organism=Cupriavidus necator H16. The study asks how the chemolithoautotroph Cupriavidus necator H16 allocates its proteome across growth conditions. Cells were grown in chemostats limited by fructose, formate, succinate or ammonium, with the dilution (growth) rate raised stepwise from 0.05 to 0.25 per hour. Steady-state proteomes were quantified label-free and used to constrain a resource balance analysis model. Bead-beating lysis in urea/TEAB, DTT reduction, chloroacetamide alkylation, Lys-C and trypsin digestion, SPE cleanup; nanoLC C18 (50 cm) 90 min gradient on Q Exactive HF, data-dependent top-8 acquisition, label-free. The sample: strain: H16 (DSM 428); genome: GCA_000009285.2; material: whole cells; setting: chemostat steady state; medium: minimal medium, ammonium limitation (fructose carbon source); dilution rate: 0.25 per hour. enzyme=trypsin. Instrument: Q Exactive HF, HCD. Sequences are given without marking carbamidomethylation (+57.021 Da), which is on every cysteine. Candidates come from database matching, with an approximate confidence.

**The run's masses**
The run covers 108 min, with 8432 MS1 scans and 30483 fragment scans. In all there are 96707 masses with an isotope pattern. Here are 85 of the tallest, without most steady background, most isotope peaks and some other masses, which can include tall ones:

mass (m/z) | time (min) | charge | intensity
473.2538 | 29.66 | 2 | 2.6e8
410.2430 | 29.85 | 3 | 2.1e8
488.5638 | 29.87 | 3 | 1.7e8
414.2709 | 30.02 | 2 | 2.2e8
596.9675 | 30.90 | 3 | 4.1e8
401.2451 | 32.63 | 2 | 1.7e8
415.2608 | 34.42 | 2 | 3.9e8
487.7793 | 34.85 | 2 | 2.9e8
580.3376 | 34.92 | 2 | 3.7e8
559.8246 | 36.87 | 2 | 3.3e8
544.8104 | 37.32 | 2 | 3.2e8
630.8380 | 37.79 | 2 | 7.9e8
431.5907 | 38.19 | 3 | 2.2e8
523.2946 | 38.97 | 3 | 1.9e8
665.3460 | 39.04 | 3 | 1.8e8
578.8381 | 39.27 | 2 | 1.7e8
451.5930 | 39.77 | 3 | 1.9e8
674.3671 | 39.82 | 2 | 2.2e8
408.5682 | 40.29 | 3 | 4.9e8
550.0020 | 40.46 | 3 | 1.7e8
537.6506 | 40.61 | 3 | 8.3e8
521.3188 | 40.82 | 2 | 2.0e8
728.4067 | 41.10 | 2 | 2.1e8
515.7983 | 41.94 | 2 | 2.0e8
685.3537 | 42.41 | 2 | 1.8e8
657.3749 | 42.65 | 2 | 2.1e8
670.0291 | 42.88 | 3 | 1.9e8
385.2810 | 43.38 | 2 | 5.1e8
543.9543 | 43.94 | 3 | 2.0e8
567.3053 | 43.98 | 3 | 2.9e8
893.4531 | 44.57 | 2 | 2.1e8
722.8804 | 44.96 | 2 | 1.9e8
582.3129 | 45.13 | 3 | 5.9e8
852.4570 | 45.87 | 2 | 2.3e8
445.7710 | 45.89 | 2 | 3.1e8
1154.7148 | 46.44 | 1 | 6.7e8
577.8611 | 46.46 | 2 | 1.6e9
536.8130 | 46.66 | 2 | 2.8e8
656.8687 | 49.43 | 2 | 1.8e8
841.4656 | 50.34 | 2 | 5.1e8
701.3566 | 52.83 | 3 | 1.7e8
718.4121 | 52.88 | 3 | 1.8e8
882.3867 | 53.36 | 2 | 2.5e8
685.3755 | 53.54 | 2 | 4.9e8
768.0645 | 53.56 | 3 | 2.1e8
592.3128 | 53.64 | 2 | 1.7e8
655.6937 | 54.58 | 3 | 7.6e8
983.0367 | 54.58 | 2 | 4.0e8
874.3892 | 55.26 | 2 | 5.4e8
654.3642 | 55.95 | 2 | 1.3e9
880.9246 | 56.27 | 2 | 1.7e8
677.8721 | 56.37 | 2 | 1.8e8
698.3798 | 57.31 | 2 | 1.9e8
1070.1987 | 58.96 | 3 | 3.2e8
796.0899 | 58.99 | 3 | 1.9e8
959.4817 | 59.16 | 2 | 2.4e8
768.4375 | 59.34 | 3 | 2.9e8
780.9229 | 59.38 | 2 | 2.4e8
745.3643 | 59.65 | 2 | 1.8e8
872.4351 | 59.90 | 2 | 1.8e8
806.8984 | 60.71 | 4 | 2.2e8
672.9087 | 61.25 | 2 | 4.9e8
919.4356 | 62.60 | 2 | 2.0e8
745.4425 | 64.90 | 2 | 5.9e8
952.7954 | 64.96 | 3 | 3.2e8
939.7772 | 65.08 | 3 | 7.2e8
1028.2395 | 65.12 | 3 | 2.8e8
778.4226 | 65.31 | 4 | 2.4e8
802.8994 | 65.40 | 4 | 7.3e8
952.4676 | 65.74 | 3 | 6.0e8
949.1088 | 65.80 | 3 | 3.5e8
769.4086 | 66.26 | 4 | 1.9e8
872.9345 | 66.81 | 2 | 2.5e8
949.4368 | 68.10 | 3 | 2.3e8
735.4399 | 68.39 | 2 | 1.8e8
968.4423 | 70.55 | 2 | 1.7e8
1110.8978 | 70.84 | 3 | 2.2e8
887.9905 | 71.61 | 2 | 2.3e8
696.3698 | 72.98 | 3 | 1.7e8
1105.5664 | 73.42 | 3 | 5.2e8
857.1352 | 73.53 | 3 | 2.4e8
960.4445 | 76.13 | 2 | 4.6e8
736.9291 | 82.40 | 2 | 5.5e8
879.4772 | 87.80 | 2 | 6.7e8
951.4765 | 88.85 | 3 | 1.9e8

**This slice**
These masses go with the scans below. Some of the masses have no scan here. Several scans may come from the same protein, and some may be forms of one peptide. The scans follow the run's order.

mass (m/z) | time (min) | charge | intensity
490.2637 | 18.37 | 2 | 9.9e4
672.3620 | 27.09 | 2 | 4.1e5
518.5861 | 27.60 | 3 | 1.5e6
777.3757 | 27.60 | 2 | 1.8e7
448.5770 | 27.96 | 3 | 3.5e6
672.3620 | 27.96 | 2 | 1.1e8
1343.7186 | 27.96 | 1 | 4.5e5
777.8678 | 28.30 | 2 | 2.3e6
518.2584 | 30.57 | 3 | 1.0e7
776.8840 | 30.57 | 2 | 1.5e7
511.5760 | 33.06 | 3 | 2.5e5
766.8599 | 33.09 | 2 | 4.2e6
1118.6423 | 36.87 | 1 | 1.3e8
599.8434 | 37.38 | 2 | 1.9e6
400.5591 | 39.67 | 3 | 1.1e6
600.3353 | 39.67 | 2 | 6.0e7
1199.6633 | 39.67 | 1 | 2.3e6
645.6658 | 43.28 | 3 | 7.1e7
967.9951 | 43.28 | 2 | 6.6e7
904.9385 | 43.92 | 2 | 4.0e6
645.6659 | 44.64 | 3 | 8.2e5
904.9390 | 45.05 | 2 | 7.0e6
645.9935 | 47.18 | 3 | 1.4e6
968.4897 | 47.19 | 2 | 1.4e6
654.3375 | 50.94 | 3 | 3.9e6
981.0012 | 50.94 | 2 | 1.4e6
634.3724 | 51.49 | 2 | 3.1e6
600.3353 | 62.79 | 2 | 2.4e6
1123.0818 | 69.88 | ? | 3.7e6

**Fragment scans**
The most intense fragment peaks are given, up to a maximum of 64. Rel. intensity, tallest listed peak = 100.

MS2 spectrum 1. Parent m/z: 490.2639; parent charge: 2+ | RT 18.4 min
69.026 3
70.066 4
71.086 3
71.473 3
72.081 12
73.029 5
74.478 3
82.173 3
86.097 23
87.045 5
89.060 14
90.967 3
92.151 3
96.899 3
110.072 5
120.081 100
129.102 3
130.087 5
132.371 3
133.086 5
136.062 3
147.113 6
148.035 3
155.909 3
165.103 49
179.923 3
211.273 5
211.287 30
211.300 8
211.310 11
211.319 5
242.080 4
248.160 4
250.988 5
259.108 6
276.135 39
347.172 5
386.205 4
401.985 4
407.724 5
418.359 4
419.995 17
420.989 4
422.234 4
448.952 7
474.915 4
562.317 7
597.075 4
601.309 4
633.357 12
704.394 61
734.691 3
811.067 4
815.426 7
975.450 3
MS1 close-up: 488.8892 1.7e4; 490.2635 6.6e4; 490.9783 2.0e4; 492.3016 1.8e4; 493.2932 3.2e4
Matched peaks: 147.113 = y1 | 248.160 = y2 | 562.317 = y6 | 633.357 = y7 | 704.394 = y8 | 276.135 = b2 | 347.172 = b3 | 129.102 = y1-H2O | 130.087 = y1-NH3 | 815.426 = y9-NH3 | 407.724 = y9-H2O(2+) | 259.108 = b2-NH3 | 120.081 = imm. F
Proposed sequence: FQAAATAATK (near certain)
Protein: Phasin (phaP1, Q0KBV4)

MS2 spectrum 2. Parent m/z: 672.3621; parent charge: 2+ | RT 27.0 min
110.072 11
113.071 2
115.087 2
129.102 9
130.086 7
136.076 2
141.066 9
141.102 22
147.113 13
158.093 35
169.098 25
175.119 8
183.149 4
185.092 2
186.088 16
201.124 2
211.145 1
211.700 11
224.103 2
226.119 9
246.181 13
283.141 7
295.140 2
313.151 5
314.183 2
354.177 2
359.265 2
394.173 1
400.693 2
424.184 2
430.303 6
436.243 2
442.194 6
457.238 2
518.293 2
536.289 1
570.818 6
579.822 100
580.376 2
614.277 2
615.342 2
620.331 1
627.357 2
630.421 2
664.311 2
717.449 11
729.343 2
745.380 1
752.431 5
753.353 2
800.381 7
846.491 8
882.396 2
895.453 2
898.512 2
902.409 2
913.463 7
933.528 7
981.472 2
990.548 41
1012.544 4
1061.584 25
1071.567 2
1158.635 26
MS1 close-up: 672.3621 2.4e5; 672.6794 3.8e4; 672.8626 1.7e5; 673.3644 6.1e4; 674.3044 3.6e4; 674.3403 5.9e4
Matched peaks: 147.113 = y1 | 246.181 = y2 | 359.265 = y3 | 430.303 = y4 | 630.421 = y6 | 717.449 = y7 | 846.491 = y8 | 933.528 = y9 | 990.548 = y10 | 1061.584 = y11 | 1158.635 = y12 | 579.822 = y12(2+) | 615.342 = y13(2+) | 186.088 = b2 | 283.141 = b3 | 354.177 = b4 | 129.102 = y1-H2O | 130.086 = y1-NH3 | 570.818 = y12-H2O(2+) | 394.173 = b5-NH3 | 158.093 = a2 | 141.102 = internal AP-CO | 169.098 = internal AP | 201.124 = internal TV | 226.119 = internal PAG | 313.151 = internal PAGS | 442.194 = internal PAGSE
Proposed sequence: NAPAGSESTVAIVK (near certain)
Protein: Phasin (phaP1, Q0KBV4)

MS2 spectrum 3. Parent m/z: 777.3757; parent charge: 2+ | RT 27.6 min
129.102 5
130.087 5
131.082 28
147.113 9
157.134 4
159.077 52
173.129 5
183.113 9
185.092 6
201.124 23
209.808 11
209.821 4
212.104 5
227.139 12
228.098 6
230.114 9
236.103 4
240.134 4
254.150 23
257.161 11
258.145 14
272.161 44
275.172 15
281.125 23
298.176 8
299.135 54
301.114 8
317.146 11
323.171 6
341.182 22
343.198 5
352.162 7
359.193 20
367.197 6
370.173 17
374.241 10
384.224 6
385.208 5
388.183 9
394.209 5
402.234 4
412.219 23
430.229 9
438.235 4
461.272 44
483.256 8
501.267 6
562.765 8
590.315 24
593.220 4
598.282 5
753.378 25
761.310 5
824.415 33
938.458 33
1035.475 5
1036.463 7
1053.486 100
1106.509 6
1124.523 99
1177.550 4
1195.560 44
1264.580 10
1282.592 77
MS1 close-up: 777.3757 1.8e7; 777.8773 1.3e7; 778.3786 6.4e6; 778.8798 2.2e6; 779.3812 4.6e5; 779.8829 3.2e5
Matched peaks: 147.113 = y1 | 275.172 = y2 | 374.241 = y3 | 461.272 = y4 | 590.315 = y5 | 753.378 = y6 | 824.415 = y7 | 938.458 = y8 | 1053.486 = y9 | 1124.523 = y10 | 562.765 = y10(2+) | 1195.560 = y11 | 598.282 = y11(2+) | 1282.592 = y12 | 159.077 = b2 | 272.161 = b3 | 359.193 = b4 | 430.229 = b5 | 501.267 = b6 | 129.102 = y1-H2O | 130.087 = y1-NH3 | 257.161 = y2-H2O | 258.145 = y2-NH3 | 1035.475 = y9-H2O | 1036.463 = y9-NH3 | 1106.509 = y10-H2O | 1177.550 = y11-H2O | 1264.580 = y12-H2O | 254.150 = b3-H2O | 341.182 = b4-H2O | 412.219 = b5-H2O | 483.256 = b6-H2O | 131.082 = a2 | 402.234 = a5 | 173.129 = internal IS-CO | 183.113 = internal IS-H2O | 201.124 = internal IS | 212.104 = internal SAA-H2O | 230.114 = internal SAA | 301.114 = internal AN[Deamidated]N | 343.198 = internal AISA
Proposed sequence: SAISAAN[Deamidated]NAYESVQK (near certain)
Protein: Phasin (phaP1, Q0KBV4)

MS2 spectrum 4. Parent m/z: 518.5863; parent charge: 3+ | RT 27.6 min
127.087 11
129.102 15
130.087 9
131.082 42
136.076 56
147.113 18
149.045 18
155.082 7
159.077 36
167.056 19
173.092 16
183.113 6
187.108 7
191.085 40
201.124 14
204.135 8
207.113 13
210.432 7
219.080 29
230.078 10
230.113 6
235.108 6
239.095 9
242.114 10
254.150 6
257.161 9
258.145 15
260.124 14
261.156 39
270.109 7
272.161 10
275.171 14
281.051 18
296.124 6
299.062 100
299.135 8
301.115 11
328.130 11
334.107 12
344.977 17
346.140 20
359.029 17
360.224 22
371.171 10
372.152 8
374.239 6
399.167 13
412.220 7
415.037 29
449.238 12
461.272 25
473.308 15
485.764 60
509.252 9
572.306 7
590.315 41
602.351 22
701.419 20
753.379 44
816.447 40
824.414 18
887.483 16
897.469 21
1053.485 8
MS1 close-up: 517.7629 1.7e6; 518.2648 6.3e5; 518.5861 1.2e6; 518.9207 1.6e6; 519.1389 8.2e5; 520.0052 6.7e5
The same neutral mass as scan 3, in a different charge state and at about the same time. The peaks in common include scan 3's y1, y2, y3, y4, y5, y6, y7 and y9.
Matched peaks: 147.113 = y1 | 275.171 = y2 | 374.239 = y3 | 461.272 = y4 | 590.315 = y5 | 753.379 = y6 | 824.414 = y7 | 1053.485 = y9 | 159.077 = b2 | 272.161 = b3 | 129.102 = y1-H2O | 130.087 = y1-NH3 | 257.161 = y2-H2O | 258.145 = y2-NH3 | 572.306 = y5-H2O | 254.150 = b3-H2O | 412.220 = b5-H2O | 131.082 = a2 | 230.113 = internal SAA | 301.115 = internal AN[Deamidated]N | 372.152 = internal AAN[Deamidated]N | 136.076 = imm. Y
Proposed sequence: SAISAAN[Deamidated]NAYESVQK (toss-up); or SAISAANN[Deamidated]AYESVQK (toss-up)
Protein: Phasin (phaP1, Q0KBV4)

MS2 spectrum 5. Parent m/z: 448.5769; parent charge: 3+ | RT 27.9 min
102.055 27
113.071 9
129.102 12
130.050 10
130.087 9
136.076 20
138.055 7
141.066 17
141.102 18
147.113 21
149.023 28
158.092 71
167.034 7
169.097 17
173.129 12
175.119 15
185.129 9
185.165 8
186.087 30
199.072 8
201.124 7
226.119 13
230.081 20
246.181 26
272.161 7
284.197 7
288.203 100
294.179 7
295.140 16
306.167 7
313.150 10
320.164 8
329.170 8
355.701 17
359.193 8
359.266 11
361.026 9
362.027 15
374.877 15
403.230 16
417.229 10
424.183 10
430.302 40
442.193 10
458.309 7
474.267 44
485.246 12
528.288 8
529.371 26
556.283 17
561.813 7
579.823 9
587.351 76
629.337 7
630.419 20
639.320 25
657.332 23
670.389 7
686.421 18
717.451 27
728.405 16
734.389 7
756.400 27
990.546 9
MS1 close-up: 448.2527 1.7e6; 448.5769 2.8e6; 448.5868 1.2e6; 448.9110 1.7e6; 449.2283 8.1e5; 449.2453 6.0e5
The same neutral mass as scan 2, in a different charge state. The peaks in common include scan 2's y1, y2, y3, y4, y6, y7, y10 and y12(2+).
Matched peaks: 147.113 = y1 | 246.181 = y2 | 359.266 = y3 | 430.302 = y4 | 529.371 = y5 | 630.419 = y6 | 717.451 = y7 | 990.546 = y10 | 579.823 = y12(2+) | 186.087 = b2 | 129.102 = y1-H2O | 130.087 = y1-NH3 | 158.092 = a2 | 226.119 = internal PAG | 272.161 = internal TVA | 284.197 = internal VAI | 313.150 = internal PAGS | 359.193 = internal STVA | 442.193 = internal PAGSE | 102.055 = imm. E
Proposed sequence: NAPAGSESTVAIVK (near certain)
Protein: Phasin (phaP1, Q0KBV4)
Apparently also in the isolation window: AREQATVIADIR/3 at m/z 448.25, with 175.119 = y1 | 288.203 = y2 | 403.230 = y3 | 474.267 = y4 | 485.246 = b4 | 556.283 = b5 | 587.351 = y5 | 657.332 = b6 | 686.421 = y6 | 756.400 = b7

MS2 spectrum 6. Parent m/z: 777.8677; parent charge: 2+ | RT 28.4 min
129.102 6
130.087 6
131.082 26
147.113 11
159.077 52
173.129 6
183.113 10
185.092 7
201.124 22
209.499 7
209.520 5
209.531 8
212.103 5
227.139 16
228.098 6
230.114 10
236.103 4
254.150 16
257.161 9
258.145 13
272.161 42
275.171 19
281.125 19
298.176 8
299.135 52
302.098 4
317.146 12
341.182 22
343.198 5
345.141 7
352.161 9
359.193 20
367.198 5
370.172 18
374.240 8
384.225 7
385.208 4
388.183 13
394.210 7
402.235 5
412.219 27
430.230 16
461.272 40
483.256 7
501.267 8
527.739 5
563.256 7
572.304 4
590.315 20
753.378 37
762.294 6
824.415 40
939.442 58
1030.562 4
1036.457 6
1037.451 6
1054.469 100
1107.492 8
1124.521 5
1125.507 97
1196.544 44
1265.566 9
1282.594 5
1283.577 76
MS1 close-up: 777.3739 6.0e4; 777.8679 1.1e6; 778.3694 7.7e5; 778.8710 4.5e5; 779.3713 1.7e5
Compared with scan 3, the neutral mass is about 0.98 Da heavier. Shared peaks include that scan's b6, y1, y2, y3, y4, y5, y6 and y7. Moved by the same mass, divided by the ion's charge: scan 3's y8 to 939.442, y9 to 1054.469, y10 to 1125.507, y10(2+) to 563.256, y11 to 1196.544.
Matched peaks: 147.113 = y1 | 275.171 = y2 | 374.240 = y3 | 461.272 = y4 | 590.315 = y5 | 753.378 = y6 | 824.415 = y7 | 939.442 = y8 | 1054.469 = y9 | 527.739 = y9(2+) | 1125.507 = y10 | 563.256 = y10(2+) | 1196.544 = y11 | 1283.577 = y12 | 159.077 = b2 | 272.161 = b3 | 359.193 = b4 | 430.230 = b5 | 501.267 = b6 | 129.102 = y1-H2O | 130.087 = y1-NH3 | 257.161 = y2-H2O | 258.145 = y2-NH3 | 572.304 = y5-H2O | 1036.457 = y9-H2O | 1037.451 = y9-NH3 | 1107.492 = y10-H2O | 1265.566 = y12-H2O | 254.150 = b3-H2O | 341.182 = b4-H2O | 412.219 = b5-H2O | 483.256 = b6-H2O | 131.082 = a2 | 402.235 = a5 | 173.129 = internal IS-CO | 183.113 = internal IS-H2O | 201.124 = internal IS | 212.103 = internal SAA-H2O | 230.114 = internal SAA | 302.098 = internal AN[Deamidated]N[Deamidated] | 343.198 = internal AISA | 345.141 = internal SAAN[Deamidated]
Proposed sequence: SAISAAN[Deamidated]N[Deamidated]AYESVQK (near certain)
Protein: Phasin (phaP1, Q0KBV4)

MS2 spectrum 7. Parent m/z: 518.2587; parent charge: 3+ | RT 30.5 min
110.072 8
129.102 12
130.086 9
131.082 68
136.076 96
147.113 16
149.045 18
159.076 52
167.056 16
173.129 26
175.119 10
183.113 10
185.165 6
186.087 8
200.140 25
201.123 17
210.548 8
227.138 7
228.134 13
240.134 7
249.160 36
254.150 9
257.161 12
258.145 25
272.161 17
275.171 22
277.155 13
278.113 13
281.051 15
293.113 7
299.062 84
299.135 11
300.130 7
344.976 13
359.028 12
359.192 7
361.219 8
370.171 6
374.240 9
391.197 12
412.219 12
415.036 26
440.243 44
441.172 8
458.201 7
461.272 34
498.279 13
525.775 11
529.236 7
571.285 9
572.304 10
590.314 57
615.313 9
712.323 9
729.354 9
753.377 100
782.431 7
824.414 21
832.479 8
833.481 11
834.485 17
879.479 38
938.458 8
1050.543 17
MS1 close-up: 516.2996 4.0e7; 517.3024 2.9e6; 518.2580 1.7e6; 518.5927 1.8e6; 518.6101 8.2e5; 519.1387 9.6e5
Relative to scan 3, the neutral mass is about 0.98 Da lighter. Shared peaks include that scan's y1, y2, y3, y4, y5, y6, y7 and y8.
Matched peaks: 147.113 = y1 | 275.171 = y2 | 374.240 = y3 | 461.272 = y4 | 590.314 = y5 | 753.377 = y6 | 824.414 = y7 | 938.458 = y8 | 159.076 = b2 | 272.161 = b3 | 359.192 = b4 | 615.313 = b7 | 729.354 = b8 | 129.102 = y1-H2O | 130.086 = y1-NH3 | 257.161 = y2-H2O | 258.145 = y2-NH3 | 572.304 = y5-H2O | 254.150 = b3-H2O | 412.219 = b5-H2O | 712.323 = b8-NH3 | 131.082 = a2 | 173.129 = internal IS-CO | 183.113 = internal IS-H2O | 186.087 = internal AN | 200.140 = internal VQ-CO | 201.123 = internal IS | 228.134 = internal VQ | 293.113 = internal YE | 300.130 = internal ANN | 136.076 = imm. Y
Proposed sequence: SAISAANNAYESVQK (near certain)
Protein: Phasin (phaP1, Q0KBV4)

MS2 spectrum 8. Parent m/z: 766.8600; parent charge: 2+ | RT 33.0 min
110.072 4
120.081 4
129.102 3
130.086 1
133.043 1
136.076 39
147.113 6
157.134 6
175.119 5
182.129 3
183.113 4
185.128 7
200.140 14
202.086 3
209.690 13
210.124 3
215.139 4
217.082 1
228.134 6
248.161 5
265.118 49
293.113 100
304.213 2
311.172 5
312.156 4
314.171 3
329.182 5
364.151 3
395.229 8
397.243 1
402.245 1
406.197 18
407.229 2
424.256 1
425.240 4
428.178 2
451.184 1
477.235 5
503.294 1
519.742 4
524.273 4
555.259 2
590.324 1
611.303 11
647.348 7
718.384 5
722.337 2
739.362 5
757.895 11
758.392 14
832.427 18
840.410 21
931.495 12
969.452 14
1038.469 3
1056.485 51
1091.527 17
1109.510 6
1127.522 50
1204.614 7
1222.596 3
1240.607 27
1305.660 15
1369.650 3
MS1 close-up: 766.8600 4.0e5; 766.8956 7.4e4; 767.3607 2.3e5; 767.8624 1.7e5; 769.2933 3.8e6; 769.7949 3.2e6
Matched peaks: 147.113 = y1 | 248.161 = y2 | 395.229 = y3 | 524.273 = y4 | 611.303 = y5 | 739.362 = y6 | 840.410 = y7 | 969.452 = y8 | 1056.485 = y9 | 1127.522 = y10 | 1240.607 = y11 | 1369.650 = y12 | 293.113 = b2 | 406.197 = b3 | 477.235 = b4 | 129.102 = y1-H2O | 130.086 = y1-NH3 | 722.337 = y6-NH3 | 1038.469 = y9-H2O | 519.742 = y9-H2O(2+) | 1109.510 = y10-H2O | 555.259 = y10-H2O(2+) | 1222.596 = y11-H2O | 265.118 = a2 | 157.134 = internal IA-CO | 185.128 = internal IA | 217.082 = internal SE | 314.171 = internal EIA | 364.151 = internal SEF | 120.081 = imm. F | 136.076 = imm. Y
Proposed sequence: YEIASETQSEFTK (near certain)
Protein: Phasin (phaP1, Q0KBV4)

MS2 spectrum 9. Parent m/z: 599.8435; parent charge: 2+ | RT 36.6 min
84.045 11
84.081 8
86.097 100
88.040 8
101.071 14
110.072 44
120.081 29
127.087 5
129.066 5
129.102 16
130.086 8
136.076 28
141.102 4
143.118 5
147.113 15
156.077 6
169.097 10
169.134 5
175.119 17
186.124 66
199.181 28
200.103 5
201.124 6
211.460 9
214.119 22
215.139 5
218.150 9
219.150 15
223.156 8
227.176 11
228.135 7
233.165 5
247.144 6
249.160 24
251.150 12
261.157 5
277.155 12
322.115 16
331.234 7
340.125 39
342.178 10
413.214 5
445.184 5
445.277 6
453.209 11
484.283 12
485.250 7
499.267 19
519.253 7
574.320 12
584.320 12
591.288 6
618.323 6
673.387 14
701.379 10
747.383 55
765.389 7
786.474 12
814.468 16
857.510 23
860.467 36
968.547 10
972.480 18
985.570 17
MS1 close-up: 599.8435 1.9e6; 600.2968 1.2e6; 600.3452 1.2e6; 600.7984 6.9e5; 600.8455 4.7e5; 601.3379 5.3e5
Matched peaks: 147.113 = y1 | 218.150 = y2 | 331.234 = y3 | 445.277 = y4 | 574.320 = y5 | 673.387 = y6 | 786.474 = y7 | 857.510 = y8 | 985.570 = y9 | 214.119 = b2 | 342.178 = b3 | 413.214 = b4 | 129.102 = y1-H2O | 130.086 = y1-NH3 | 201.124 = y2-NH3 | 968.547 = y9-NH3 | 484.283 = y9-H2O(2+) | 186.124 = a2 | 84.045 = imm. E-H2O | 84.081 = imm. K-NH3 | 86.097 = imm. L/I | 101.071 = imm. Q
Proposed sequence: NVQALVENLAK (near certain)
Protein: Phasin (phaP1, Q0KBV4)
Apparently also in the isolation window: SDHLYVYFR/2 at m/z 600.30, with 175.119 = y1 | 340.125 = b3 | 453.209 = b4 | 485.250 = y3 | 584.320 = y4 | 747.383 = y5 | 860.467 = y6

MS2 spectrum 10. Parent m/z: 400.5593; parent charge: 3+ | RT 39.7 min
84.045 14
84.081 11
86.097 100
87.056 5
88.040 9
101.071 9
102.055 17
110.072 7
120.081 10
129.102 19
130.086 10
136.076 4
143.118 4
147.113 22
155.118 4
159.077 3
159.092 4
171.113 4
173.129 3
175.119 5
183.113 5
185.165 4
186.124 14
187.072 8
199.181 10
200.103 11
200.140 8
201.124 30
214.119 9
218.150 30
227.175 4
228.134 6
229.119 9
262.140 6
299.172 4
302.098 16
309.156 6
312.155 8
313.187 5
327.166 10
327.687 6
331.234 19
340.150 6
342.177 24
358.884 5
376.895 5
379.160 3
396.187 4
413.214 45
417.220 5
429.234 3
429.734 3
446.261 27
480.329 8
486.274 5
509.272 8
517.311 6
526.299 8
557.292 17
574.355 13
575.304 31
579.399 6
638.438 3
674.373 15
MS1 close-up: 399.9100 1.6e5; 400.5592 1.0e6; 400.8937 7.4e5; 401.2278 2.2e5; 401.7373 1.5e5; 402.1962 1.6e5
Against scan 9, this peptide measures about 0.98 Da heavier. The peaks in common include that scan's b2, b3, b4, y1, y2 and y3. Moved by the same mass: scan 9's y4 to 446.261, y5 to 575.304, y6 to 674.373.
Matched peaks: 147.113 = y1 | 218.150 = y2 | 331.234 = y3 | 446.261 = y4 | 575.304 = y5 | 674.373 = y6 | 214.119 = b2 | 342.177 = b3 | 413.214 = b4 | 526.299 = b5 | 129.102 = y1-H2O | 130.086 = y1-NH3 | 200.140 = y2-H2O | 201.124 = y2-NH3 | 429.234 = y4-NH3 | 557.292 = y5-H2O | 396.187 = b4-NH3 | 509.272 = b5-NH3 | 87.056 = a1 | 186.124 = a2 | 200.103 = internal QA | 228.134 = internal VQ | 229.119 = internal VE | 299.172 = internal VQA | 313.187 = internal QAL | 84.045 = imm. E-H2O | 84.081 = imm. K-NH3 | 86.097 = imm. L/I | 101.071 = imm. Q | 102.055 = imm. E
Proposed sequence: NVQALVEN[Deamidated]LAK (near certain)
Protein: Phasin (phaP1, Q0KBV4)

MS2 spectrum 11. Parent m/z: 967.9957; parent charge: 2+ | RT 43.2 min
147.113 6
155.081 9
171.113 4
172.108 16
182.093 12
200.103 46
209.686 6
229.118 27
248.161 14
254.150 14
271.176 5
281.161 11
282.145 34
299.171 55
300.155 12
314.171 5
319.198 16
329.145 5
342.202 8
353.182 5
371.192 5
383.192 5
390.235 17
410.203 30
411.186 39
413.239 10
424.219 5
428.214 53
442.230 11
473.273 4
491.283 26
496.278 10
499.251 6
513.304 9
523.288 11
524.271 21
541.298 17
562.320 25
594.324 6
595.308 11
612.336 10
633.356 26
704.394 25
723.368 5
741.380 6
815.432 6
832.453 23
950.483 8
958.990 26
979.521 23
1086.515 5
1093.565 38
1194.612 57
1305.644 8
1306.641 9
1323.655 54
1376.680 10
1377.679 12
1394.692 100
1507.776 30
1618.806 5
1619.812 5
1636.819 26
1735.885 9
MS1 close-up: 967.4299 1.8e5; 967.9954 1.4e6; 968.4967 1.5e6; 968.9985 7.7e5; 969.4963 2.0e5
Relative to scan 1, the neutral mass is about 955.46 Da heavier. Recurring here: scan 1's y1, y2, y6, y7 and y8.
Matched peaks: 147.113 = y1 | 248.161 = y2 | 319.198 = y3 | 390.235 = y4 | 491.283 = y5 | 562.320 = y6 | 633.356 = y7 | 704.394 = y8 | 832.453 = y9 | 979.521 = y10 | 1093.565 = y11 | 1194.612 = y12 | 1323.655 = y13 | 1394.692 = y14 | 1507.776 = y15 | 1636.819 = y16 | 1735.885 = y17 | 200.103 = b2 | 299.171 = b3 | 428.214 = b4 | 541.298 = b5 | 612.336 = b6 | 741.380 = b7 | 473.273 = y5-H2O | 815.432 = y9-NH3 | 1305.644 = y13-H2O | 1376.680 = y14-H2O | 1618.806 = y16-H2O | 182.093 = b2-H2O | 281.161 = b3-H2O | 282.145 = b3-NH3 | 410.203 = b4-H2O | 411.186 = b4-NH3 | 523.288 = b5-H2O | 524.271 = b5-NH3 | 594.324 = b6-H2O | 595.308 = b6-NH3 | 723.368 = b7-H2O | 1086.515 = b10-NH3 | 172.108 = a2 | 271.176 = a3 | 513.304 = a5 | 958.990 = prec-H2O(2+) | 171.113 = internal AV | 229.118 = internal VE | 300.155 = internal AVE | 314.171 = internal EIA | 342.202 = internal VEI | 413.239 = internal AVEI | 1306.641 = y13-H2O iso1 | 1377.679 = y14-H2O iso1 | 1619.812 = y16-H2O iso1
Proposed sequence: QAVEIAETNFQAAATAATK (near certain)
Protein: Phasin (phaP1, Q0KBV4)

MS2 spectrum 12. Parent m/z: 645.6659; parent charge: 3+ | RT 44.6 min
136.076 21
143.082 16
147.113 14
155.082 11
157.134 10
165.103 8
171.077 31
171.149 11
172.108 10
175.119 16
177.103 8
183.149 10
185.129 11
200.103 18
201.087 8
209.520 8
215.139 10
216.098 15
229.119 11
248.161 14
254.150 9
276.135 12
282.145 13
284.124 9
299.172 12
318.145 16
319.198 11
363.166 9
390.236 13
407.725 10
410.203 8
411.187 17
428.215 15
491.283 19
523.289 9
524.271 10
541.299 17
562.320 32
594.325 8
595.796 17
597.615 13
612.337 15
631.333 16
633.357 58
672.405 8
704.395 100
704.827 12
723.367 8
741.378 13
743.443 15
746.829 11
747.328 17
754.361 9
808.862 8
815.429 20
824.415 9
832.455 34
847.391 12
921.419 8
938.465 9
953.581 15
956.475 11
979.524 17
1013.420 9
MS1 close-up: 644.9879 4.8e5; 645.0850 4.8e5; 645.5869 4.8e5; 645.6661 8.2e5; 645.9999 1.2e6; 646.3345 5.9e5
Same neutral mass as scan 11, in a different charge state. The peaks in common include that scan's y3, y4, y5, y6, y7, y8, y9 and y10.
Matched peaks: 147.113 = y1 | 248.161 = y2 | 319.198 = y3 | 390.236 = y4 | 491.283 = y5 | 562.320 = y6 | 633.357 = y7 | 704.395 = y8 | 832.455 = y9 | 979.524 = y10 | 200.103 = b2 | 299.172 = b3 | 428.215 = b4 | 541.299 = b5 | 612.337 = b6 | 741.378 = b7 | 956.475 = b9 | 815.429 = y9-NH3 | 407.725 = y9-H2O(2+) | 282.145 = b3-NH3 | 410.203 = b4-H2O | 411.187 = b4-NH3 | 523.289 = b5-H2O | 524.271 = b5-NH3 | 594.325 = b6-H2O | 723.367 = b7-H2O | 824.415 = b8-H2O | 938.465 = b9-H2O | 172.108 = a2 | 143.082 = internal AA | 157.134 = internal IA-CO | 185.129 = internal IA | 201.087 = internal AE | 216.098 = internal TN | 229.119 = internal VE | 276.135 = internal FQ | 363.166 = internal TNF
Proposed sequence: QAVEIAETNFQAAATAATK (near certain)
Protein: Phasin (phaP1, Q0KBV4)

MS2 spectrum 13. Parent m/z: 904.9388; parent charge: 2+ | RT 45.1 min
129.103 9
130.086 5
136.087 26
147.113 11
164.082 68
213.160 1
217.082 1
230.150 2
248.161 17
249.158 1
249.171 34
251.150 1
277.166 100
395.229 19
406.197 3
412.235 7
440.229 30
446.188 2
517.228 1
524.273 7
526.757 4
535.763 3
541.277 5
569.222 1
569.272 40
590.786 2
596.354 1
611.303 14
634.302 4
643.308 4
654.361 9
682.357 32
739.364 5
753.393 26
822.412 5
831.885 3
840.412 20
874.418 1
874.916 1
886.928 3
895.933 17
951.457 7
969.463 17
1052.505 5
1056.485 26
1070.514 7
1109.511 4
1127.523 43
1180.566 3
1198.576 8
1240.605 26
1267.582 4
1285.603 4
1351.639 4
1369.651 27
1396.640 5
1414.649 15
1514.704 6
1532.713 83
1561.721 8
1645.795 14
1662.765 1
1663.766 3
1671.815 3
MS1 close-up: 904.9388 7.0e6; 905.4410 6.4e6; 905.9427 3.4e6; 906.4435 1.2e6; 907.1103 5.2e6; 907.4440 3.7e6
Against scan 8, this peptide measures about 276.16 Da heavier. The peaks in common include scan 8's y3, y4, y5, y6, y9, y10, y11 and y12. Moved by the same mass: that scan's b2 to 569.272 (b4 here), b3 to 682.357 (b5 here), b4 to 753.393 (b6 here).
Matched peaks: 147.113 = y1 | 248.161 = y2 | 395.229 = y3 | 524.273 = y4 | 611.303 = y5 | 739.364 = y6 | 1056.485 = y9 | 1127.523 = y10 | 1240.605 = y11 | 1369.651 = y12 | 1532.713 = y13 | 1645.795 = y14 | 164.082 = b1 | 277.166 = b2 | 440.229 = b3 | 569.272 = b4 | 682.357 = b5 | 753.393 = b6 | 969.463 = b8 | 1070.514 = b9 | 535.763 = b9(2+) | 1198.576 = b10 | 1285.603 = b11 | 643.308 = b11(2+) | 1414.649 = b12 | 1561.721 = b13 | 1662.765 = b14 | 831.885 = b14(2+) | 129.103 = y1-H2O | 130.086 = y1-NH3 | 230.150 = y2-H2O | 1109.511 = y10-H2O | 1351.639 = y12-H2O | 1514.704 = y13-H2O | 822.412 = b7-H2O | 951.457 = b8-H2O | 1052.505 = b9-H2O | 526.757 = b9-H2O(2+) | 1180.566 = b10-H2O | 590.786 = b10-H2O(2+) | 634.302 = b11-H2O(2+) | 1396.640 = b12-H2O | 136.087 = a1 | 249.171 = a2 | 412.235 = a3 | 541.277 = a4 | 654.361 = a5 | 895.933 = prec-H2O(2+) | 217.082 = internal SE | 406.197 = internal LYE | 446.188 = internal SETQ
Proposed sequence: [Delta:H(2)C(2)]-HLYEIASETQSEFTK (likely)
Protein: Phasin (phaP1, Q0KBV4), if the peptide is right

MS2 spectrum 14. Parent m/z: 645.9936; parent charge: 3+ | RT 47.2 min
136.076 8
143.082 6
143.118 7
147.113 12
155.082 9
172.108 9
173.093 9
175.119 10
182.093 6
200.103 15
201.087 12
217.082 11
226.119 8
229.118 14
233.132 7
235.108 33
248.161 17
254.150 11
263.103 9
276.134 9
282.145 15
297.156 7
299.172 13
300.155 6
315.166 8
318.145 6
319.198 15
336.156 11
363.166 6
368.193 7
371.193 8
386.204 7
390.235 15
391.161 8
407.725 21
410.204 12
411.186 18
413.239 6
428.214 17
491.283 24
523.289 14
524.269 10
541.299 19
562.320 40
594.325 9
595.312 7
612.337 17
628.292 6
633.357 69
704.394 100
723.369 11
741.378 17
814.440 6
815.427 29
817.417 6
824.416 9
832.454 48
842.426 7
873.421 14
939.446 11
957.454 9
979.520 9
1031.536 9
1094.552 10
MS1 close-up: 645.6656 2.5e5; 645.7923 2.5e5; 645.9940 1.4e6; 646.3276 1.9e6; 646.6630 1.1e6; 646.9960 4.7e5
Compared with scan 11, the neutral mass is about 0.98 Da heavier. Shared peaks include scan 11's y3, y4, y5, y6, y7, y8, y9 and y10. Shifted by that mass: scan 11's y11 to 1094.552.
Matched peaks: 147.113 = y1 | 248.161 = y2 | 319.198 = y3 | 390.235 = y4 | 491.283 = y5 | 562.320 = y6 | 633.357 = y7 | 704.394 = y8 | 832.454 = y9 | 979.520 = y10 | 1094.552 = y11 | 200.103 = b2 | 299.172 = b3 | 428.214 = b4 | 541.299 = b5 | 612.337 = b6 | 741.378 = b7 | 842.426 = b8 | 957.454 = b9 | 814.440 = y9-H2O | 815.427 = y9-NH3 | 407.725 = y9-H2O(2+) | 182.093 = b2-H2O | 282.145 = b3-NH3 | 410.204 = b4-H2O | 411.186 = b4-NH3 | 523.289 = b5-H2O | 524.269 = b5-NH3 | 594.325 = b6-H2O | 595.312 = b6-NH3 | 723.369 = b7-H2O | 824.416 = b8-H2O | 939.446 = b9-H2O | 172.108 = a2 | 143.082 = internal AA | 155.082 = internal AT-H2O | 173.093 = internal AT | 201.087 = internal AE | 217.082 = internal TN[Deamidated] | 229.118 = internal VE | 235.108 = internal N[Deamidated]F-CO | 263.103 = internal N[Deamidated]F | 276.134 = internal FQ | 300.155 = internal AVE | 315.166 = internal AAAT | 391.161 = internal N[Deamidated]FQ | 413.239 = internal AVEI
Proposed sequence: QAVEIAETN[Deamidated]FQAAATAATK (near certain)
Protein: Phasin (phaP1, Q0KBV4)

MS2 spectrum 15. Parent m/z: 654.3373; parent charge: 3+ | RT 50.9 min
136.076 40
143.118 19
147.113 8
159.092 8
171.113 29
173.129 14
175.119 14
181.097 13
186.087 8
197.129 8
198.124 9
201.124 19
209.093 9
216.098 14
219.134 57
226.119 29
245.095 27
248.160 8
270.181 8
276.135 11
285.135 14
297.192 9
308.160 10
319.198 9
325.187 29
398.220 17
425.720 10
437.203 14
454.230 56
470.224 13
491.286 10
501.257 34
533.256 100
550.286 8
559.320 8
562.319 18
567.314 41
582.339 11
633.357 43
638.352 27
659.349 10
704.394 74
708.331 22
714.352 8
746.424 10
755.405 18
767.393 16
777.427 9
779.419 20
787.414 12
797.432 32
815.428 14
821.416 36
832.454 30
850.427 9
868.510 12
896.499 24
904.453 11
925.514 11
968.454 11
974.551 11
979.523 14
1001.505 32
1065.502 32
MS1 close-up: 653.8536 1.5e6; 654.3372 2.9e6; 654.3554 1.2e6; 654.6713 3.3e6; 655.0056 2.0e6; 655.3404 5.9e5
Compared with scan 11, this peptide measures about 26.01 Da heavier. The peaks in common include scan 11's y2, y3, y5, y6, y7, y8, y9 and y10. Shifted by that mass: scan 11's b2 to 226.119, b3 to 325.187, b4 to 454.230, b5 to 567.314, b6 to 638.352.
Matched peaks: 147.113 = y1 | 248.160 = y2 | 319.198 = y3 | 491.286 = y5 | 562.319 = y6 | 633.357 = y7 | 704.394 = y8 | 832.454 = y9 | 979.523 = y10 | 226.119 = b2 | 325.187 = b3 | 454.230 = b4 | 567.314 = b5 | 638.352 = b6 | 767.393 = b7 | 815.428 = y9-NH3 | 209.093 = b2-NH3 | 308.160 = b3-NH3 | 437.203 = b4-NH3 | 550.286 = b5-NH3 | 850.427 = b8-H2O | 198.124 = a2 | 297.192 = a3
Proposed sequence: [Delta:H(2)C(2)]-QAVEIAETNFQAAATAATK (very likely)
Protein: Phasin (phaP1, Q0KBV4)

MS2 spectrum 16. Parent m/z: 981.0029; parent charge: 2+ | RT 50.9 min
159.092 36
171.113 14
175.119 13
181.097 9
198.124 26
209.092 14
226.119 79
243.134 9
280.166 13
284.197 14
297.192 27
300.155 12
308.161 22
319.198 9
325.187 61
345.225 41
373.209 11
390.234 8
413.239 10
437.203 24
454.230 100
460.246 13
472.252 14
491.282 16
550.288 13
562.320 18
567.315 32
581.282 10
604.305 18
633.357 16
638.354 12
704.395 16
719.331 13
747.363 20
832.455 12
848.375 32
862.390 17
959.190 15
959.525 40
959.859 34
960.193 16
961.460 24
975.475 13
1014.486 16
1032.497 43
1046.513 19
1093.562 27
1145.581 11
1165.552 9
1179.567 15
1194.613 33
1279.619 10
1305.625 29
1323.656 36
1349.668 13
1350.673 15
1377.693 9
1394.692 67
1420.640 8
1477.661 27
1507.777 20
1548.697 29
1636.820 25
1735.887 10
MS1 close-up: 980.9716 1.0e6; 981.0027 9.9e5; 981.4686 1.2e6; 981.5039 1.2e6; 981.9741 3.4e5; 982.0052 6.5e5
The same neutral mass as scan 15, in a different charge state and at about the same time. Shared peaks include scan 15's b5, b6, y3, y5, y6, y7, y8 and y9.
Matched peaks: 319.198 = y3 | 390.234 = y4 | 491.282 = y5 | 562.320 = y6 | 633.357 = y7 | 704.395 = y8 | 832.455 = y9 | 1093.562 = y11 | 1194.613 = y12 | 1323.656 = y13 | 1394.692 = y14 | 1507.777 = y15 | 1636.820 = y16 | 1735.887 = y17 | 226.119 = b2 | 325.187 = b3 | 454.230 = b4 | 567.315 = b5 | 638.354 = b6 | 373.209 = y4-NH3 | 209.092 = b2-NH3 | 308.161 = b3-NH3 | 437.203 = b4-NH3 | 550.288 = b5-NH3 | 198.124 = a2 | 297.192 = a3 | 171.113 = internal AV | 243.134 = internal EI | 300.155 = internal AVE | 413.239 = internal AVEI
Proposed sequence: [Delta:H(2)C(2)]-QAVEIAETNFQAAATAATK (likely)
Protein: Phasin (phaP1, Q0KBV4), if the peptide is right

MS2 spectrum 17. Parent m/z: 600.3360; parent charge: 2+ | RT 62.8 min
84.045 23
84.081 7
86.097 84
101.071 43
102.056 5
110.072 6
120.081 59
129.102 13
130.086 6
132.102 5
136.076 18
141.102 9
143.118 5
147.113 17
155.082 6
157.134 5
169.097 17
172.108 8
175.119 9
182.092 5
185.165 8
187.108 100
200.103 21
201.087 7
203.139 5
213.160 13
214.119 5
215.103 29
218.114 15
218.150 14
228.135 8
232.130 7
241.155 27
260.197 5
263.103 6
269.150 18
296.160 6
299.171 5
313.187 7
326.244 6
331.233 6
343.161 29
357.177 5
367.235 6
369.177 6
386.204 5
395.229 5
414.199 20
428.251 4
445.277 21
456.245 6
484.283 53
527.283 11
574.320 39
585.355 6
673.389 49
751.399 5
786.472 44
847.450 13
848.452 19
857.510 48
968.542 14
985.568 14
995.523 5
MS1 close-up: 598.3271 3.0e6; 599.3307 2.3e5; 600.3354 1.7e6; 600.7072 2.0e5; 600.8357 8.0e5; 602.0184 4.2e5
The same neutral mass as scan 10, in a different charge state, but 23 min later. A modification may sit on another residue here, which would move the fragments between the two sites. The peaks in common include scan 10's y1, y2 and y3.
Matched peaks: 147.113 = y1 | 218.150 = y2 | 331.233 = y3 | 445.277 = y4 | 574.320 = y5 | 673.389 = y6 | 786.472 = y7 | 857.510 = y8 | 985.568 = y9 | 215.103 = b2 | 343.161 = b3 | 414.199 = b4 | 527.283 = b5 | 129.102 = y1-H2O | 130.086 = y1-NH3 | 428.251 = y4-NH3 | 968.542 = y9-NH3 | 484.283 = y9-H2O(2+) | 187.108 = a2 | 386.204 = a4 | 172.108 = internal QA-CO | 185.165 = internal LV-CO | 200.103 = internal QA | 213.160 = internal LV | 228.135 = internal VQ | 299.171 = internal VQA | 313.187 = internal QAL | 357.177 = internal ENL | 456.245 = internal LVEN | 84.045 = imm. E-H2O | 84.081 = imm. K-NH3 | 86.097 = imm. L/I | 101.071 = imm. Q | 102.056 = imm. E
Proposed sequence: N[Deamidated]VQALVENLAK (near certain)
Protein: Phasin (phaP1, Q0KBV4)

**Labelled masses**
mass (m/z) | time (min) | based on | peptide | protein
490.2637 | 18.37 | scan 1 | FQAAATAATK | phaP1
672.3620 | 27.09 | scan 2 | NAPAGSESTVAIVK | phaP1
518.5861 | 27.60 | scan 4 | SAISAAN[Deamidated]NAYESVQK (site uncertain) | phaP1
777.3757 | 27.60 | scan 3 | SAISAAN[Deamidated]NAYESVQK | phaP1
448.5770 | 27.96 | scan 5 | NAPAGSESTVAIVK | phaP1
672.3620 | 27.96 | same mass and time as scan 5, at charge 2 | NAPAGSESTVAIVK | phaP1
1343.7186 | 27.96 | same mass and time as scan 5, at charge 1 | NAPAGSESTVAIVK | phaP1
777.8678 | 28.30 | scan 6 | SAISAAN[Deamidated]N[Deamidated]AYESVQK | phaP1
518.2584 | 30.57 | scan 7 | SAISAANNAYESVQK | phaP1
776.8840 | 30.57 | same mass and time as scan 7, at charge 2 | SAISAANNAYESVQK | phaP1
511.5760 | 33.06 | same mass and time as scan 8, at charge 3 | YEIASETQSEFTK | phaP1
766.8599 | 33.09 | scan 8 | YEIASETQSEFTK | phaP1
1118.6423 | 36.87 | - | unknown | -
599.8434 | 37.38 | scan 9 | NVQALVENLAK | phaP1
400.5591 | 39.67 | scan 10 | NVQALVEN[Deamidated]LAK | phaP1
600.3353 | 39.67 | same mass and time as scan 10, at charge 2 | NVQALVEN[Deamidated]LAK | phaP1
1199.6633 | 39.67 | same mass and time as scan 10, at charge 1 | NVQALVEN[Deamidated]LAK | phaP1
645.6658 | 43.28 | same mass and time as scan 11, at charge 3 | QAVEIAETNFQAAATAATK | phaP1
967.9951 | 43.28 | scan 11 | QAVEIAETNFQAAATAATK | phaP1
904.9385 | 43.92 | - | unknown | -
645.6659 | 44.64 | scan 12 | QAVEIAETNFQAAATAATK | phaP1
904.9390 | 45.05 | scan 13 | [Delta:H(2)C(2)]-HLYEIASETQSEFTK (uncertain) | phaP1, if the peptide is right
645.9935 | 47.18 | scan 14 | QAVEIAETN[Deamidated]FQAAATAATK | phaP1
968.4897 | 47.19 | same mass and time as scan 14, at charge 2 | QAVEIAETN[Deamidated]FQAAATAATK | phaP1
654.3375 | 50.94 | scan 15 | [Delta:H(2)C(2)]-QAVEIAETNFQAAATAATK | phaP1
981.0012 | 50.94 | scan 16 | [Delta:H(2)C(2)]-QAVEIAETNFQAAATAATK (uncertain) | phaP1, if the peptide is right
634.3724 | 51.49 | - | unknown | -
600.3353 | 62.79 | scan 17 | N[Deamidated]VQALVENLAK | phaP1
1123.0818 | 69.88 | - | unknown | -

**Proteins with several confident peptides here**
- Scans 1, 2, 3, 4, 5, 6, 7, 8, 9, 10, 11, 12, 14, 15 and 17: 6 peptides of Phasin (phaP1, Q0KBV4). These scans cover residues 87-99, 111-150 and 154-172 of its 192 residues. Scans 13 and 16 may belong here too.